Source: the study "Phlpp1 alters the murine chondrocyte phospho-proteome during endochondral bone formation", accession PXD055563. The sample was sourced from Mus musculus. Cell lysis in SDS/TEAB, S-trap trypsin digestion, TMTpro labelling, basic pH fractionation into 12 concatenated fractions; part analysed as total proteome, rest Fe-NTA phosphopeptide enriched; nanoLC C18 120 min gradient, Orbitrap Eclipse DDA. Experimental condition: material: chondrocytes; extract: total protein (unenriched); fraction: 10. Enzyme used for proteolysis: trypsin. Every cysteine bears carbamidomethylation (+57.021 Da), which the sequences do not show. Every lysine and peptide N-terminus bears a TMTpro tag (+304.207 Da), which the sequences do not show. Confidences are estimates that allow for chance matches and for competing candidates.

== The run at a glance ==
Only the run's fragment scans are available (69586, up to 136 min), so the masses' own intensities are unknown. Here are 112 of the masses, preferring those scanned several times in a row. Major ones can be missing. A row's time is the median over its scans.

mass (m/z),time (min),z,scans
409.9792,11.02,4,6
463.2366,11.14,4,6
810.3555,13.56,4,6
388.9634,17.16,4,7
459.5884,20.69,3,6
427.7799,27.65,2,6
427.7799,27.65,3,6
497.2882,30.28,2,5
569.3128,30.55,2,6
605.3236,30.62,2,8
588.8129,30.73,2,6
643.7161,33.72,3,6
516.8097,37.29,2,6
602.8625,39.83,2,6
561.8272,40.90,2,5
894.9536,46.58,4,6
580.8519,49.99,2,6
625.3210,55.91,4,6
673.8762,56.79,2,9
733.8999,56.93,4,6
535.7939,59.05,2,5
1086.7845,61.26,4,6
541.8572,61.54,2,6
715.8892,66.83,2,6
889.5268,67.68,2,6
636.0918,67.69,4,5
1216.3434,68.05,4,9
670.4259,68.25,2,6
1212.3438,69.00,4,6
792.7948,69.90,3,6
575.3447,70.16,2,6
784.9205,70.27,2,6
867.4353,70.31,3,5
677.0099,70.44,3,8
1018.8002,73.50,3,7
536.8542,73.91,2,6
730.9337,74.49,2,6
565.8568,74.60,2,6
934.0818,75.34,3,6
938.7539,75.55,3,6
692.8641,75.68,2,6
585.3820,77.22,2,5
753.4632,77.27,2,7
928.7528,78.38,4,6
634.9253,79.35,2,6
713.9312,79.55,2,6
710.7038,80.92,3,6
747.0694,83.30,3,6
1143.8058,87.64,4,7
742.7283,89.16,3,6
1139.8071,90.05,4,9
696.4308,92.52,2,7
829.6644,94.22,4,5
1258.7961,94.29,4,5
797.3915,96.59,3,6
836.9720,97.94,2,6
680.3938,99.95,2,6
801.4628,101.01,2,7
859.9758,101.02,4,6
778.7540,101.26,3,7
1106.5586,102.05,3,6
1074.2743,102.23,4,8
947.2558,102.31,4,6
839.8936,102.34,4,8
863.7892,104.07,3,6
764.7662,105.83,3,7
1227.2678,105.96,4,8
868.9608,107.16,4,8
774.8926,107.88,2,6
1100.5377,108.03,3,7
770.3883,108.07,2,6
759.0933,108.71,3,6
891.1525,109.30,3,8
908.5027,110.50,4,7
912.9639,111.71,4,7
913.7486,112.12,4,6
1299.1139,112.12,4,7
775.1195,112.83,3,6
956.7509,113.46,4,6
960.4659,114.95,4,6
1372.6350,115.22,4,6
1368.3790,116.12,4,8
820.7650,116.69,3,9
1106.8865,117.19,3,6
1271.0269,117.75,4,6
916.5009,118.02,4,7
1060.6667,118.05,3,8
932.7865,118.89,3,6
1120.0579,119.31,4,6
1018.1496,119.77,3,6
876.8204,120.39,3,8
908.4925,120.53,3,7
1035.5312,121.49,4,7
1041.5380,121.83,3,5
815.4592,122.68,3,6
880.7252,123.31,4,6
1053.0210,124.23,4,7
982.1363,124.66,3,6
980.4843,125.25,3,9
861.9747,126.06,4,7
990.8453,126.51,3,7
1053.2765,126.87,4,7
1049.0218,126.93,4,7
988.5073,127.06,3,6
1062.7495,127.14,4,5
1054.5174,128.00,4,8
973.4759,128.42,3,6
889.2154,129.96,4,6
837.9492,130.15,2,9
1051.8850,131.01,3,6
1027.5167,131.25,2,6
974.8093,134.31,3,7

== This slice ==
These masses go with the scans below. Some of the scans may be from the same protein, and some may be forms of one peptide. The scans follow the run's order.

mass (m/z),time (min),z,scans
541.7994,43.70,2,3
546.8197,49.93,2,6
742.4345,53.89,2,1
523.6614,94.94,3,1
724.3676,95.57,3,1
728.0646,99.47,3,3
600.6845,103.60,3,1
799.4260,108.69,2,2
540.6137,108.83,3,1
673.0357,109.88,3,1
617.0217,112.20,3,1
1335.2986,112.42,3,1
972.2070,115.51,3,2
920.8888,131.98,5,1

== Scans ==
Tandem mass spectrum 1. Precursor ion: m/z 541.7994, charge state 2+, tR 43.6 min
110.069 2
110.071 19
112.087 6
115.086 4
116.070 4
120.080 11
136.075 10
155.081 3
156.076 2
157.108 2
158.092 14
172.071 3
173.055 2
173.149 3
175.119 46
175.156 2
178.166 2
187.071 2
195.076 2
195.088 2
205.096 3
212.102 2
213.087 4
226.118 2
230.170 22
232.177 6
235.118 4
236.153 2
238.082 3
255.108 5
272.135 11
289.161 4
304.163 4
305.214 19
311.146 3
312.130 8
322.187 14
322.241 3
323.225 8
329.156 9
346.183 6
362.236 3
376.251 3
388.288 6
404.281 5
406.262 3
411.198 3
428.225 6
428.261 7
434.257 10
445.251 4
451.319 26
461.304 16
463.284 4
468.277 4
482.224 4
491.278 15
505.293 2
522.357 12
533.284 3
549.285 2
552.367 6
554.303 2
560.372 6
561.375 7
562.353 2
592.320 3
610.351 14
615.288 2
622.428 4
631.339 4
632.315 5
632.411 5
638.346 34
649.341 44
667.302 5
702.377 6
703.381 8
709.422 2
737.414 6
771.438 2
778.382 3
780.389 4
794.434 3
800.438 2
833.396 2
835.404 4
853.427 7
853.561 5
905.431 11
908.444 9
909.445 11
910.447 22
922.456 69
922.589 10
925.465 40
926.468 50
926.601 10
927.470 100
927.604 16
Assignments:
* 175.119 = y1
* 289.161 = y2
* 346.183 = y3
* 445.251 = y4
* 592.320 = y5
* 649.341 = y6
* 434.257 = b1
* 491.278 = b2
* 638.346 = b3
* 737.414 = b4
* 794.434 = b5
* 157.108 = y1-H2O
* 158.092 = y1-NH3
* 272.135 = y2-NH3
* 329.156 = y3-NH3
* 428.225 = y4-NH3
* 632.315 = y6-NH3
* 406.262 = a1
* 463.284 = a2
* 610.351 = a3
* 709.422 = a4
* 533.284 = precursor-NH3²⁺
* 304.163 = internal GFV
* 112.087 = imm. R-NH3
* 120.080 = imm. F
* 305.214 = cleaved tag
Top hit: EGFVGNR (almost certain)

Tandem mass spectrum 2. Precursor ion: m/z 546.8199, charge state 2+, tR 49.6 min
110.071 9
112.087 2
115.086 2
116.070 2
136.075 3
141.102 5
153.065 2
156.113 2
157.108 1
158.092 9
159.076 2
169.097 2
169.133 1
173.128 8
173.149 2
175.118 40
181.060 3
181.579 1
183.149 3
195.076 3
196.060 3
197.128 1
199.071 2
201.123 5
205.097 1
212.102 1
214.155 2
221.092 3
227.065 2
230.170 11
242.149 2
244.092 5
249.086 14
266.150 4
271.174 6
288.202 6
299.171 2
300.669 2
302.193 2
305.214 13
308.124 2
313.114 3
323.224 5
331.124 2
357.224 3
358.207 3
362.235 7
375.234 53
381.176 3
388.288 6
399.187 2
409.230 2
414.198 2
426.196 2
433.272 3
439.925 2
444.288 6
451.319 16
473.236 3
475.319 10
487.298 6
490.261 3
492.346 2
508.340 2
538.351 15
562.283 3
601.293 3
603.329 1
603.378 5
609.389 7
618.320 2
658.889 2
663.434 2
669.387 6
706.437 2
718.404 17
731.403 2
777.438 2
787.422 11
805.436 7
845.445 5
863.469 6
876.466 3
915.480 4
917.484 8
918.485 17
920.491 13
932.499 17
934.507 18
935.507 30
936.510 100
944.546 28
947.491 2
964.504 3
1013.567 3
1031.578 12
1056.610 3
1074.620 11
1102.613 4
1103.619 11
Assignments:
* 175.118 = y1
* 288.202 = y2
* 375.234 = y3
* 490.261 = y4
* 618.320 = y5
* 731.403 = y6
* 362.235 = b1
* 475.319 = b2
* 603.378 = b3
* 718.404 = b4
* 805.436 = b5
* 157.108 = y1-H2O
* 158.092 = y1-NH3
* 271.174 = y2-NH3
* 357.224 = y3-H2O
* 358.207 = y3-NH3
* 473.236 = y4-NH3
* 601.293 = y5-NH3
* 787.422 = b5-H2O
* 777.438 = a5
* 313.114 = internal QDS-H2O
* 331.124 = internal QDS
* 112.087 = imm. R-NH3
* 305.214 = cleaved tag
Top hit: GLQDSIR (almost certain)

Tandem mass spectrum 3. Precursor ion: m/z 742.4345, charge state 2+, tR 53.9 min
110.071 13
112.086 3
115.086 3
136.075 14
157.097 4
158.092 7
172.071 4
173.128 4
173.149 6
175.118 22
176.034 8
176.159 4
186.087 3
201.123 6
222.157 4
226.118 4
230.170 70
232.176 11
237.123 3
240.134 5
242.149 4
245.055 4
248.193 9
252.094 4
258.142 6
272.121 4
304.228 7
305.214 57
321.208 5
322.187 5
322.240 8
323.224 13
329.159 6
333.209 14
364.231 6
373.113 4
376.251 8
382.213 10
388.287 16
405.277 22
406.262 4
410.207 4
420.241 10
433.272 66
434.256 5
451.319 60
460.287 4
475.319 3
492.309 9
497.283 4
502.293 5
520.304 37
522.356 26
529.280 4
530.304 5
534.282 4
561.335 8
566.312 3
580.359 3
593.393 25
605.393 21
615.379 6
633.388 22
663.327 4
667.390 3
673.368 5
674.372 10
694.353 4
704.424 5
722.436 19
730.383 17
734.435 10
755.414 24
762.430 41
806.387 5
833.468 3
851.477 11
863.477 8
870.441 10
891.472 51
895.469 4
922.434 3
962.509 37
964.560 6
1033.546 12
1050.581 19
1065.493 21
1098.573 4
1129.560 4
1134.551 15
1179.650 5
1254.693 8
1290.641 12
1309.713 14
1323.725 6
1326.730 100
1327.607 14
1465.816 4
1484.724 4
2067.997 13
Assignments:
* 451.319 = y1
* 522.356 = y2
* 593.393 = y3
* 722.436 = y4
* 851.477 = y5
* 964.560 = y6
* 433.272 = b1
* 520.304 = b2
* 633.388 = b3
* 762.430 = b4
* 891.472 = b5
* 962.509 = b6
* 1033.546 = b7
* 704.424 = y4-H2O
* 833.468 = y5-H2O
* 502.293 = b2-H2O
* 615.379 = b3-H2O
* 405.277 = a1
* 492.309 = a2
* 605.393 = a3
* 734.435 = a4
* 863.477 = a5
* 305.214 = cleaved tag
Top hit: QSLEEAAK (almost certain)

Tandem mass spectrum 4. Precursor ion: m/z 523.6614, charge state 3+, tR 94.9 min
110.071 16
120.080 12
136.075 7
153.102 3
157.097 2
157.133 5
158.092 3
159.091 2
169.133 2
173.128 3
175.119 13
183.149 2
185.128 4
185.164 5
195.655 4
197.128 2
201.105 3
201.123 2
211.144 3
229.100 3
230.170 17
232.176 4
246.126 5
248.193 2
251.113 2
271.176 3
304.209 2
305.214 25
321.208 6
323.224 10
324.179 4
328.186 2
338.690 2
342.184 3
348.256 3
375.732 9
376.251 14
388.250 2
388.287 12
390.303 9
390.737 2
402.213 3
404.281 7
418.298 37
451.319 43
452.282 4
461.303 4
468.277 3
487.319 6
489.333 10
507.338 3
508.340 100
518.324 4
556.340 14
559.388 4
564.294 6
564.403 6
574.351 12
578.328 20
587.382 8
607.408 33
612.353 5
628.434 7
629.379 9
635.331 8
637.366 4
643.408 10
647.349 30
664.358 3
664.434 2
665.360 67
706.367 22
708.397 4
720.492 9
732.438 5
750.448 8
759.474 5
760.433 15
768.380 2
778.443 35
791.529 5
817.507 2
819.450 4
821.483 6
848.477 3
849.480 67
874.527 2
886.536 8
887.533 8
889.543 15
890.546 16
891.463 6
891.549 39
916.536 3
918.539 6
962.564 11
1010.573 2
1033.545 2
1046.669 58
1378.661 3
Assignments:
* 451.319 = y1
* 508.340 = y2
* 607.408 = y3
* 304.209 = y3²⁺
* 720.492 = y4
* 791.529 = y5
* 418.298 = b1
* 578.328 = b2
* 665.360 = b3
* 778.443 = b4
* 849.480 = b5
* 962.564 = b6
* 487.319 = y7-H2O²⁺
* 647.349 = b3-H2O
* 760.433 = b4-H2O
* 390.303 = a1
* 637.366 = a3
* 750.448 = a4
* 821.483 = a5
* 157.097 = internal VG
* 157.133 = internal IA-CO
* 173.128 = internal SI-CO
* 185.128 = internal IA
* 201.123 = internal SI
* 305.214 = cleaved tag
Top hit: ICSIALVGK (almost certain)

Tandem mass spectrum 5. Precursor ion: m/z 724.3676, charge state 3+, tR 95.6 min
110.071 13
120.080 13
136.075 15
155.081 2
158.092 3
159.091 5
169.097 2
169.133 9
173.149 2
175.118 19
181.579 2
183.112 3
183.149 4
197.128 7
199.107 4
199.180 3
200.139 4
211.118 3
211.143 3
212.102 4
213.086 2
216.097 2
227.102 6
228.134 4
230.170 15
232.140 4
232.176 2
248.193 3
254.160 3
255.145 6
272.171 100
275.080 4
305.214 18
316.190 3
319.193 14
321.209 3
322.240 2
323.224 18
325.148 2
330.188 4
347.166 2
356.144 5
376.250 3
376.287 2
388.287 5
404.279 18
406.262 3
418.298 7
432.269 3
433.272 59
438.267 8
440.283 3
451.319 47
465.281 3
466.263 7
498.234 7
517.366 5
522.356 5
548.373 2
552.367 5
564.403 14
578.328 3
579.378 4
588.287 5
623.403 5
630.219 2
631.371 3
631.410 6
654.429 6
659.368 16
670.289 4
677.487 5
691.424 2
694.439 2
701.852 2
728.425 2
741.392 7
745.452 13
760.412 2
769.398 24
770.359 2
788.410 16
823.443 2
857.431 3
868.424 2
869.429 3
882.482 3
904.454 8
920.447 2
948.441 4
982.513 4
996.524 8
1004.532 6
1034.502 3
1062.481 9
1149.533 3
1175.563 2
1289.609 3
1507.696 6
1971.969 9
Assignments:
* 175.118 = y1
* 272.171 = y2
* 769.398 = y6
* 882.482 = y7
* 996.524 = y8
* 433.272 = b1
* 659.368 = b3
* 788.410 = b4
* 948.441 = b5
* 1062.481 = b6
* 1175.563 = b7
* 1289.609 = b8
* 158.092 = y1-NH3
* 254.160 = y2-H2O
* 255.145 = y2-NH3
* 631.371 = a3
* 760.412 = a4
* 920.447 = a5
* 356.144 = internal PEE
* 438.267 = internal LNLP
* 498.234 = internal PVWD
* 630.219 = internal PEECN
* 159.091 = imm. W
* 305.214 = cleaved tag
Top hit: QPEECNLNLPVWDPR (almost certain)

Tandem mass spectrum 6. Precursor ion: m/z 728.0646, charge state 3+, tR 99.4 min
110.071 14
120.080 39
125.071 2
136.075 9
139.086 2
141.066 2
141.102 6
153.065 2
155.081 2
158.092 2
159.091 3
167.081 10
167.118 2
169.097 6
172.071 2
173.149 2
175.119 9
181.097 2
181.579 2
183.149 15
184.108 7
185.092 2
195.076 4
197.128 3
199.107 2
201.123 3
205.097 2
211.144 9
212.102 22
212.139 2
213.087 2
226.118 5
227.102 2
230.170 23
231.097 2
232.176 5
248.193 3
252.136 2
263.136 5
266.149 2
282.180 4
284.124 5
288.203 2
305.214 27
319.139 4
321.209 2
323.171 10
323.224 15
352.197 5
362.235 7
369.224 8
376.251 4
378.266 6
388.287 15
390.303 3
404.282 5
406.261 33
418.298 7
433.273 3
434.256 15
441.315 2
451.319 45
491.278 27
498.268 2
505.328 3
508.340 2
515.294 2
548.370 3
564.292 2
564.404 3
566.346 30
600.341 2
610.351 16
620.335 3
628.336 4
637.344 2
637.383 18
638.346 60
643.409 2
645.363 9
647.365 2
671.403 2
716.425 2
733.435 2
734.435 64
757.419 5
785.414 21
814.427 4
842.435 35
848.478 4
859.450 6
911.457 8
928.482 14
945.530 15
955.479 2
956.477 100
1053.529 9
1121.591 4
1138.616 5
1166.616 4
Assignments:
* 451.319 = y1
* 566.346 = y2
* 637.383 = y3
* 734.435 = y4
* 848.478 = y5
* 945.530 = y6
* 434.256 = b1
* 491.278 = b2
* 638.346 = b3
* 785.414 = b4
* 842.435 = b5
* 956.477 = b6
* 1053.529 = b7
* 1166.616 = b8
* 716.425 = y4-H2O
* 620.335 = b3-H2O
* 406.261 = a1
* 610.351 = a3
* 757.419 = a4
* 928.482 = a6
* 1138.616 = a8
* 141.102 = internal AP-CO
* 169.097 = internal AP
* 172.071 = internal GN
* 183.149 = internal PL-CO
* 184.108 = internal NP-CO
* 205.097 = internal GF
* 211.144 = internal PL
* 212.102 = internal NP
* 282.180 = internal PLA
* 284.124 = internal PAD
* 319.139 = internal FGN
* 120.080 = imm. F
* 305.214 = cleaved tag
Top hit: EGFFGNPLAPNPADK (almost certain)

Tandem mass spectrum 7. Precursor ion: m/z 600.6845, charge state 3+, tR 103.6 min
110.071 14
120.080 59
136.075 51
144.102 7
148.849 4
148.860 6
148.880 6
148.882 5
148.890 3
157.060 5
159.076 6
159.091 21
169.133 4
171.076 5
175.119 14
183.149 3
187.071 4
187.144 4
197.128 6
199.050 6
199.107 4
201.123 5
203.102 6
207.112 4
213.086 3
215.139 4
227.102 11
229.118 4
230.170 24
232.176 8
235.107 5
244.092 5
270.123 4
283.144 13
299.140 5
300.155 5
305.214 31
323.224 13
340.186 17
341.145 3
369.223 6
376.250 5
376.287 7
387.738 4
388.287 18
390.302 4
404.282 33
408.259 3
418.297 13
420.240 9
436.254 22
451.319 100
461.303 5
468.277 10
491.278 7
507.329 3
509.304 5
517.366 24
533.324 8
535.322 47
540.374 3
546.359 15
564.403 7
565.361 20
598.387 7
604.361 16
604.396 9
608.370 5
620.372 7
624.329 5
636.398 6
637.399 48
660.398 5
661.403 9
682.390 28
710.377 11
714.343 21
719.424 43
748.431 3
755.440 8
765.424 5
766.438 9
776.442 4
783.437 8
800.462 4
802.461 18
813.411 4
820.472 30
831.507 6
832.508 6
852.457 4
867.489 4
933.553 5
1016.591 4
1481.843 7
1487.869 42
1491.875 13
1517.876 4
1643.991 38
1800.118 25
Assignments:
* 451.319 = y1
* 637.399 = y2
* 766.438 = y3
* 867.489 = y4
* 404.282 = b1
* 517.366 = b2
* 604.396 = b3
* 719.424 = b4
* 820.472 = b5
* 933.553 = b6
* 620.372 = y2-NH3
* 748.431 = y3-H2O
* 802.461 = b5-H2O
* 1016.591 = b7-H2O
* 376.287 = a1
* 159.091 = imm. W
* 305.214 = cleaved tag
Top hit: VLSDTLTEWK (almost certain)

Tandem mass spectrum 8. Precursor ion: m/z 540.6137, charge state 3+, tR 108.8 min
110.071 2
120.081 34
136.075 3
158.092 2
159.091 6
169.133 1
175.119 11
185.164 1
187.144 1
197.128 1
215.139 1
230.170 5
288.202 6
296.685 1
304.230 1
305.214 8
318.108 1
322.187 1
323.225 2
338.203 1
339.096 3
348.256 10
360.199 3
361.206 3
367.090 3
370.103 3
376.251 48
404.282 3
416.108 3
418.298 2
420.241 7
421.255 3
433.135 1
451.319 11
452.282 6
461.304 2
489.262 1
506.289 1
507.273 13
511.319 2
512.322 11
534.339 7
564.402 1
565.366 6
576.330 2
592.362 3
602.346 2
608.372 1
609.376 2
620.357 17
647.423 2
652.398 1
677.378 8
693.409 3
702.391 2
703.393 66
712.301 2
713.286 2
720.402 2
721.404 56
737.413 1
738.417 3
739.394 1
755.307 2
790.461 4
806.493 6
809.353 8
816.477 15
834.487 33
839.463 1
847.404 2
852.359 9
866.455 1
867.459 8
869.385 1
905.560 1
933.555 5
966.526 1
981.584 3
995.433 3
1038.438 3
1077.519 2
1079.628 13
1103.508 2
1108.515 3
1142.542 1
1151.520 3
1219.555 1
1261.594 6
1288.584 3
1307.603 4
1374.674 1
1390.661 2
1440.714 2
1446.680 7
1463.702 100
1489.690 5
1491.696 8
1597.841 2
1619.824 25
Assignments:
* 175.119 = y1
* 360.199 = y3
* 869.385 = y8
* 452.282 = b1
* 565.366 = b2
* 1374.674 = b9
* 158.092 = y1-NH3
* 755.307 = y7-NH3
* 852.359 = y8-NH3
* 1038.438 = y9-NH3
* 1151.520 = y10-NH3
* 1619.824 = precursor
* 120.081 = imm. F
* 159.091 = imm. W
* 305.214 = cleaved tag
Top hit: FLWPGFGENAR plus a sodium ion in place of a proton (+21.982 Da), site not determined (about even)

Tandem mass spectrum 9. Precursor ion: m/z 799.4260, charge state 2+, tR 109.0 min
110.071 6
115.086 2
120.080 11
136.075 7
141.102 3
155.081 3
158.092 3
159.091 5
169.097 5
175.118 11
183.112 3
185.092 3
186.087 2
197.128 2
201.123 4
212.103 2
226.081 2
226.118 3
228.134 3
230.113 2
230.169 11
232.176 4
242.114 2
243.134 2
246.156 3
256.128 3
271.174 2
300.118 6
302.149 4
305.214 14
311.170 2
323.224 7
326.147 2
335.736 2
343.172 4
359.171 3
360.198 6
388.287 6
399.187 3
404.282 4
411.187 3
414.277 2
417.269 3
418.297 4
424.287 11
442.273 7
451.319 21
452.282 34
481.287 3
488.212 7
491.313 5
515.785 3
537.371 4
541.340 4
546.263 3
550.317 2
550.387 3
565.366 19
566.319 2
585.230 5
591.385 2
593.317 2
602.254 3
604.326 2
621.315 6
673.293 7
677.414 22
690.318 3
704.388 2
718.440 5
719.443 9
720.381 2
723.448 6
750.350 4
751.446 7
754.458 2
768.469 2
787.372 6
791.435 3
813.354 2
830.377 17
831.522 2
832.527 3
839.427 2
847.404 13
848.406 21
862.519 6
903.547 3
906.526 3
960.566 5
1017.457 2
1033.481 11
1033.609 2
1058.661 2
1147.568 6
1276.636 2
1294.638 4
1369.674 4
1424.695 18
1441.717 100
Assignments:
* 175.118 = y1
* 246.156 = y2
* 360.198 = y3
* 546.263 = y5
* 750.350 = y7
* 847.404 = y8
* 1033.481 = y9
* 452.282 = b1
* 565.366 = b2
* 751.446 = b3
* 158.092 = y1-NH3
* 343.172 = y3-NH3
* 830.377 = y8-NH3
* 424.287 = a1
* 537.371 = a2
* 723.448 = a3
* 302.149 = internal PGF
* 359.171 = internal PGFG
* 488.212 = internal PGFGE
* 602.254 = internal PGFGEN
* 120.080 = imm. F
* 159.091 = imm. W
* 305.214 = cleaved tag
Top hit: FLWPGFGENAR (almost certain)
Likely also present: VSVQLEASPAFLAVPEK/3 at m/z 798.47, with y1 451.319, b2 491.313, y3 677.414, b4 718.440, b5 831.522, b6 960.566

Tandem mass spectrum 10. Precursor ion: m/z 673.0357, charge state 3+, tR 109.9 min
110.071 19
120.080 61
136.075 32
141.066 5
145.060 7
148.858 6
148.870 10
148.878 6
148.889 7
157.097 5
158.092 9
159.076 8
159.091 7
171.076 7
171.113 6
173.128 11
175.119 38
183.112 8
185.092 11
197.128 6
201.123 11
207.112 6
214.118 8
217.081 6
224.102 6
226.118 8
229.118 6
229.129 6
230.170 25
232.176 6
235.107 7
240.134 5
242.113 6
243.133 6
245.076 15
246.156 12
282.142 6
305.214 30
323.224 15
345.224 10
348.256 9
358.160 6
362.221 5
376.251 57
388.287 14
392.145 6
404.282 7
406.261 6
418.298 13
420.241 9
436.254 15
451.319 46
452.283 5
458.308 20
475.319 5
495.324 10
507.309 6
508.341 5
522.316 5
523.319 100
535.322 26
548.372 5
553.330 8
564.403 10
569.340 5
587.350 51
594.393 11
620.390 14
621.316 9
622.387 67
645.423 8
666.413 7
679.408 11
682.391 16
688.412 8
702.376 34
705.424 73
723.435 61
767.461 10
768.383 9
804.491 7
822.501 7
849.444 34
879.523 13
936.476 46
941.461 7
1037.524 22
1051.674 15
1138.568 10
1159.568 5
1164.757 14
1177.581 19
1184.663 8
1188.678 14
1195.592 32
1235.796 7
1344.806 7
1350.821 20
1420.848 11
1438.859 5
Assignments:
* 175.119 = y1
* 246.156 = y2
* 345.224 = y3
* 458.308 = y4
* 587.350 = y5
* 702.376 = y6
* 849.444 = y7
* 936.476 = y8
* 1037.524 = y9
* 1138.568 = y10
* 1195.592 = y11
* 376.251 = b1
* 523.319 = b2
* 622.387 = b3
* 723.435 = b4
* 822.501 = b5
* 879.523 = b6
* 158.092 = y1-NH3
* 229.129 = y2-NH3
* 569.340 = y5-H2O
* 1177.581 = y11-H2O
* 705.424 = b4-H2O
* 804.491 = b5-H2O
* 348.256 = a1
* 495.324 = a2
* 594.393 = a3
* 141.066 = internal GT-H2O
* 157.097 = internal VG
* 159.076 = internal GT
* 171.113 = internal VA
* 173.128 = internal VT-CO
* 183.112 = internal VT-H2O
* 201.123 = internal VT
* 207.112 = internal SF-CO
* 217.081 = internal DE-CO
* 235.107 = internal SF
* 243.133 = internal EL
* 245.076 = internal DE
* 358.160 = internal DEL
* 392.145 = internal FDE
* 120.080 = imm. F
* 305.214 = cleaved tag
Top hit: AFVTVGTTSFDELVAR (almost certain)

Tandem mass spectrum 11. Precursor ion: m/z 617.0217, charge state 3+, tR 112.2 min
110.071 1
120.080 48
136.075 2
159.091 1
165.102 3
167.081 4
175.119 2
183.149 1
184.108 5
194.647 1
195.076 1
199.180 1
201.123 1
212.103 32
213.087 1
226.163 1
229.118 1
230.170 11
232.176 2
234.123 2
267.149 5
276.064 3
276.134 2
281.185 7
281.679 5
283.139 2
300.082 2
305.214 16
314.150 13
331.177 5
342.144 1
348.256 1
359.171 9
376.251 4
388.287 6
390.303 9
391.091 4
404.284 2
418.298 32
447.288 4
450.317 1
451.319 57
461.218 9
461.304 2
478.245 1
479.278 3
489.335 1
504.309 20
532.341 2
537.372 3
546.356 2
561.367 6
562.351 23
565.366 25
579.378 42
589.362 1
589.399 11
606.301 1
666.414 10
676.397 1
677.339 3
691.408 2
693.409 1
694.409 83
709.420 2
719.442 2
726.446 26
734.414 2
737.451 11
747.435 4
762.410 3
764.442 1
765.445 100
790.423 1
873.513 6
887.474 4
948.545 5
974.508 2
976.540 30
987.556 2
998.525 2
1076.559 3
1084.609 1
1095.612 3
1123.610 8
Assignments:
* 451.319 = y1
* 226.163 = y1²⁺
* 579.378 = y2
* 726.446 = y3
* 873.513 = y4
* 987.556 = y5
* 1084.609 = y6
* 418.298 = b1
* 565.366 = b2
* 694.409 = b3
* 765.445 = b4
* 976.540 = b6
* 1123.610 = b7
* 561.367 = y2-H2O
* 562.351 = y2-NH3
* 281.679 = y2-NH3²⁺
* 709.420 = y3-NH3
* 676.397 = b3-H2O
* 747.435 = b4-H2O
* 390.303 = a1
* 537.372 = a2
* 666.414 = a3
* 737.451 = a4
* 948.545 = a6
* 1095.612 = a7
* 184.108 = internal PN-CO
* 212.103 = internal PN
* 276.134 = internal FQ
* 283.139 = internal APN
* 359.171 = internal PNF
* 120.080 = imm. F
* 305.214 = cleaved tag
Top hit: LFEAPNFFQK (almost certain)

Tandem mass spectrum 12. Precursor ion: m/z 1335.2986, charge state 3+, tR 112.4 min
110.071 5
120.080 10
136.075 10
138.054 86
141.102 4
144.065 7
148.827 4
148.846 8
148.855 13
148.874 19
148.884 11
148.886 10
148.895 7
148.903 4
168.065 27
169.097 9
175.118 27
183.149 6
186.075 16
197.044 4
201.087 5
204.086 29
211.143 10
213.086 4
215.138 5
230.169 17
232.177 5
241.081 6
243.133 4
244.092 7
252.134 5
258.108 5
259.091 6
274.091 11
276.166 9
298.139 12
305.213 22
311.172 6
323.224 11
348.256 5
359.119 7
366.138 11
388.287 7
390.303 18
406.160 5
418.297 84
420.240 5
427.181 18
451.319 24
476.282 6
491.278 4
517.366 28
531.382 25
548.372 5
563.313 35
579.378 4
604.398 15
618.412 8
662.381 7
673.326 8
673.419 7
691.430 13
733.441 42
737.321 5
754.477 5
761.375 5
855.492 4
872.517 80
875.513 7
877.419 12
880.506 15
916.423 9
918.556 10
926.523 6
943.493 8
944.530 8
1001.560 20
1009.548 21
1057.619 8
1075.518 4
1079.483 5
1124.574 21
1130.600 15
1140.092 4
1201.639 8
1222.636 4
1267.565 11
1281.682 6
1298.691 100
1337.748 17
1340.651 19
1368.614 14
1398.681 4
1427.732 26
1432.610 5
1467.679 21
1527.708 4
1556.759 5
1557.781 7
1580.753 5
Assignments:
* 175.118 = y1
* 276.166 = y2
* 476.282 = y4
* 563.313 = y5
* 662.381 = y6
* 872.517 = y8
* 1001.560 = y9
* 1130.600 = y10
* 1201.639 = y11
* 1298.691 = y12
* 1427.732 = y13
* 418.297 = b1
* 531.382 = b2
* 618.412 = b3
* 733.441 = b4
* 880.506 = b5
* 1009.548 = b6
* 1124.574 = b7
* 1340.651 = b9
* 855.492 = y8-NH3
* 390.303 = a1
* 141.102 = internal PA-CO
* 169.097 = internal PA
* 183.149 = internal PL-CO
* 201.087 = internal AE
* 211.143 = internal PL
* 215.138 = internal IT
* 241.081 = internal EE-H2O
* 243.133 = internal EL
* 244.092 = internal NE
* 259.091 = internal EE
* 298.139 = internal EPA
* 359.119 = internal DNE
* 427.181 = internal EEPA
* 120.080 = imm. F
* 136.075 = imm. Y
* 305.213 = cleaved tag
Top hit: LISDFEDTDGEGGAYTDNELEEPAEEPLVSSITR as its M+1 isotope (almost certain)

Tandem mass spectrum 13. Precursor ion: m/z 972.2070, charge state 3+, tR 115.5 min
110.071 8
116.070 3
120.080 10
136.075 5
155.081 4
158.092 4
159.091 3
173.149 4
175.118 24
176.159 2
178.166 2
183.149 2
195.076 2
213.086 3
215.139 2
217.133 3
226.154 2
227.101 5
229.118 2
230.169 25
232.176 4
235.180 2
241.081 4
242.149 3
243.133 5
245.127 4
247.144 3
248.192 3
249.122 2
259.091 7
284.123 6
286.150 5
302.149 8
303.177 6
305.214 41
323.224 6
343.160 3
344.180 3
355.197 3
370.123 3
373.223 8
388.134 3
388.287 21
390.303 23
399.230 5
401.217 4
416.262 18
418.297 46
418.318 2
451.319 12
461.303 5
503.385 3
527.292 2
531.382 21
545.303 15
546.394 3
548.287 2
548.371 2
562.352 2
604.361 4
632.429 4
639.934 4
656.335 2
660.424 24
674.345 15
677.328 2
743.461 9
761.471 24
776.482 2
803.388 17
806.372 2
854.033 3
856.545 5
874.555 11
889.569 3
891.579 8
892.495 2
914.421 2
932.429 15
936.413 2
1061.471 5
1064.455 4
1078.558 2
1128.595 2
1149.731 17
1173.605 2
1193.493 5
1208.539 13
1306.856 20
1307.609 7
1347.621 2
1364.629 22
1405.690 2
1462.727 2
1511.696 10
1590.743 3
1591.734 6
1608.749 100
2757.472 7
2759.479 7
Assignments:
* 175.118 = y1
* 303.177 = y2
* 416.262 = y3
* 545.303 = y4
* 674.345 = y5
* 803.388 = y6
* 932.429 = y7
* 1061.471 = y8
* 1208.539 = y9
* 1307.609 = y10
* 1364.629 = y11
* 1511.696 = y12
* 1608.749 = y13
* 418.297 = b1
* 531.382 = b2
* 660.424 = b3
* 761.471 = b4
* 874.555 = b5
* 1306.856 = b6
* 854.033 = b10²⁺
* 158.092 = y1-NH3
* 286.150 = y2-NH3
* 399.230 = y3-NH3
* 527.292 = y4-H2O
* 656.335 = y5-H2O
* 914.421 = y7-H2O
* 1590.743 = y13-H2O
* 1591.734 = y13-NH3
* 743.461 = b4-H2O
* 856.545 = b5-H2O
* 390.303 = a1
* 503.385 = a2
* 632.429 = a3
* 215.139 = internal TL
* 217.133 = internal PF-CO
* 241.081 = internal EE-H2O
* 242.149 = internal LQ
* 243.133 = internal IE
* 245.127 = internal PF
* 247.144 = internal VF
* 259.091 = internal EE
* 302.149 = internal PFG
* 344.180 = internal IET
* 370.123 = internal EEE-H2O
* 388.134 = internal EEE
* 401.217 = internal PFGV
* 546.394 = internal LK
* 548.287 = internal PFGVF
* 677.328 = internal PFGVFE
* 776.482 = internal ETLK
* 120.080 = imm. F
* 305.214 = cleaved tag
Top hit: LIETLKPFGVFEEEEELQR (almost certain)

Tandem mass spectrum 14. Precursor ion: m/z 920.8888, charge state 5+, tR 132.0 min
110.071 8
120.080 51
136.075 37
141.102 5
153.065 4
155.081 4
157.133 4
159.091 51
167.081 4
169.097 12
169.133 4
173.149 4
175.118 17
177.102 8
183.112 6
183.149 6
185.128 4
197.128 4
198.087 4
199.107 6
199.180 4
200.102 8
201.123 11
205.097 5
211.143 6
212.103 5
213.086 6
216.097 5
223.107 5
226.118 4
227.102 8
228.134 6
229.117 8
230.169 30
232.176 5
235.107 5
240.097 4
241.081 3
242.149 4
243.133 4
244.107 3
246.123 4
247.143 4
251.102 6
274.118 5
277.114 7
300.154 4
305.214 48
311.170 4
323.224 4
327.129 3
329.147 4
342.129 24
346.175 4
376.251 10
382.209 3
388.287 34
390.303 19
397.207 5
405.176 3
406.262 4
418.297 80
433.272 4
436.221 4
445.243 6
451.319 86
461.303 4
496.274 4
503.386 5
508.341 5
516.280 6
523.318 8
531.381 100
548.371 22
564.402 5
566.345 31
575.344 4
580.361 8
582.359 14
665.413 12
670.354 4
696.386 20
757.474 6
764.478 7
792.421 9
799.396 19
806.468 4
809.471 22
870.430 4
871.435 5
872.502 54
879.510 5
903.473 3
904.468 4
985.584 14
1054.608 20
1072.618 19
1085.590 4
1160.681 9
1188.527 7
Assignments:
* 451.319 = y1
* 566.345 = y2
* 665.413 = y3
* 764.478 = y4
* 879.510 = y5
* 1160.681 = y8
* 418.297 = b1
* 531.381 = b2
* 757.474 = b4
* 872.502 = b5
* 985.584 = b6
* 1072.618 = b7
* 523.318 = y7-H2O²⁺
* 1085.590 = y14-H2O²⁺
* 1054.608 = b7-H2O
* 390.303 = a1
* 503.386 = a2
* 141.102 = internal PA-CO
* 157.133 = internal AI-CO
* 169.097 = internal PA
* 183.112 = internal IS-H2O
* 183.149 = internal IP-CO
* 185.128 = internal AI
* 199.107 = internal PE-CO
* 200.102 = internal AQ
* 201.123 = internal IS
* 211.143 = internal IP
* 223.107 = internal SY-CO
* 227.102 = internal PE
* 229.117 = internal DI
* 244.107 = internal WG
* 246.123 = internal SW-CO
* 247.143 = internal VF
* 251.102 = internal SY
* 274.118 = internal SW
* 300.154 = internal AID
* 342.129 = internal PED
* 397.207 = internal PAID
* 496.274 = internal PAIDV
* 120.080 = imm. F
* 136.075 = imm. Y
* 159.091 = imm. W
* 305.214 = cleaved tag
Top hit: IIPEDISWGAQASYVFLSMEGDFM[Oxidation]KPAIDVVDK (about even) or IIPEDISWGAQASYVFLSM[Oxidation]EGDFMKPAIDVVDK (less likely)
Positional isomers that this scan does not fully resolve.

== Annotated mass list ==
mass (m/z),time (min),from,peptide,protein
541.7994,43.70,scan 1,EGFVGNR,Lamc1
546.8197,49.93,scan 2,GLQDSIR,Dsp
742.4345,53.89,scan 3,QSLEEAAK,Dsp
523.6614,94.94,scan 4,ICSIALVGK,Ctps2
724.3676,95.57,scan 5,QPEECNLNLPVWDPR,Papola
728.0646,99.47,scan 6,EGFFGNPLAPNPADK,Lamc1
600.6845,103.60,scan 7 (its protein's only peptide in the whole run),VLSDTLTEWK,Rpap2 (rests on one peptide)
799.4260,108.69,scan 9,FLWPGFGENAR,Pck2
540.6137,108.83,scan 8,FLWPGFGENAR + a sodium ion in place of a proton (+21.982 Da) (site open) (only a guess),"Pck2, if the peptide is right"
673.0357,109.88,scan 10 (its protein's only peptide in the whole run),AFVTVGTTSFDELVAR,Alg13 (rests on one peptide)
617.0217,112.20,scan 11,LFEAPNFFQK,Papola
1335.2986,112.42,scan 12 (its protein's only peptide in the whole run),LISDFEDTDGEGGAYTDNELEEPAEEPLVSSITR as its M+1 isotope,Tjp2 (rests on one peptide)
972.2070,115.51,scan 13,LIETLKPFGVFEEEEELQR,Papola
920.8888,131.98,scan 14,IIPEDISWGAQASYVFLSMEGDFM[Oxidation]KPAIDVVDK (site uncertain),Scpep1

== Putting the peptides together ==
- Scans 1 and 6: 2 peptides of Laminin subunit gamma-1 (Lamc1, P02468). These scans cover residues 864-878 and 1003-1009 of its 1607 residues.
- Scans 2 and 3: 2 peptides of Desmoplakin (Dsp, E9Q557). These scans cover residues 406-412 and 1323-1330 of its 2883 residues.
- Scans 5, 11 and 13: 3 peptides of Poly(A) polymerase alpha (Papola, Q61183). These scans cover residues 42-60, 289-303 and 361-370 of its 739 residues.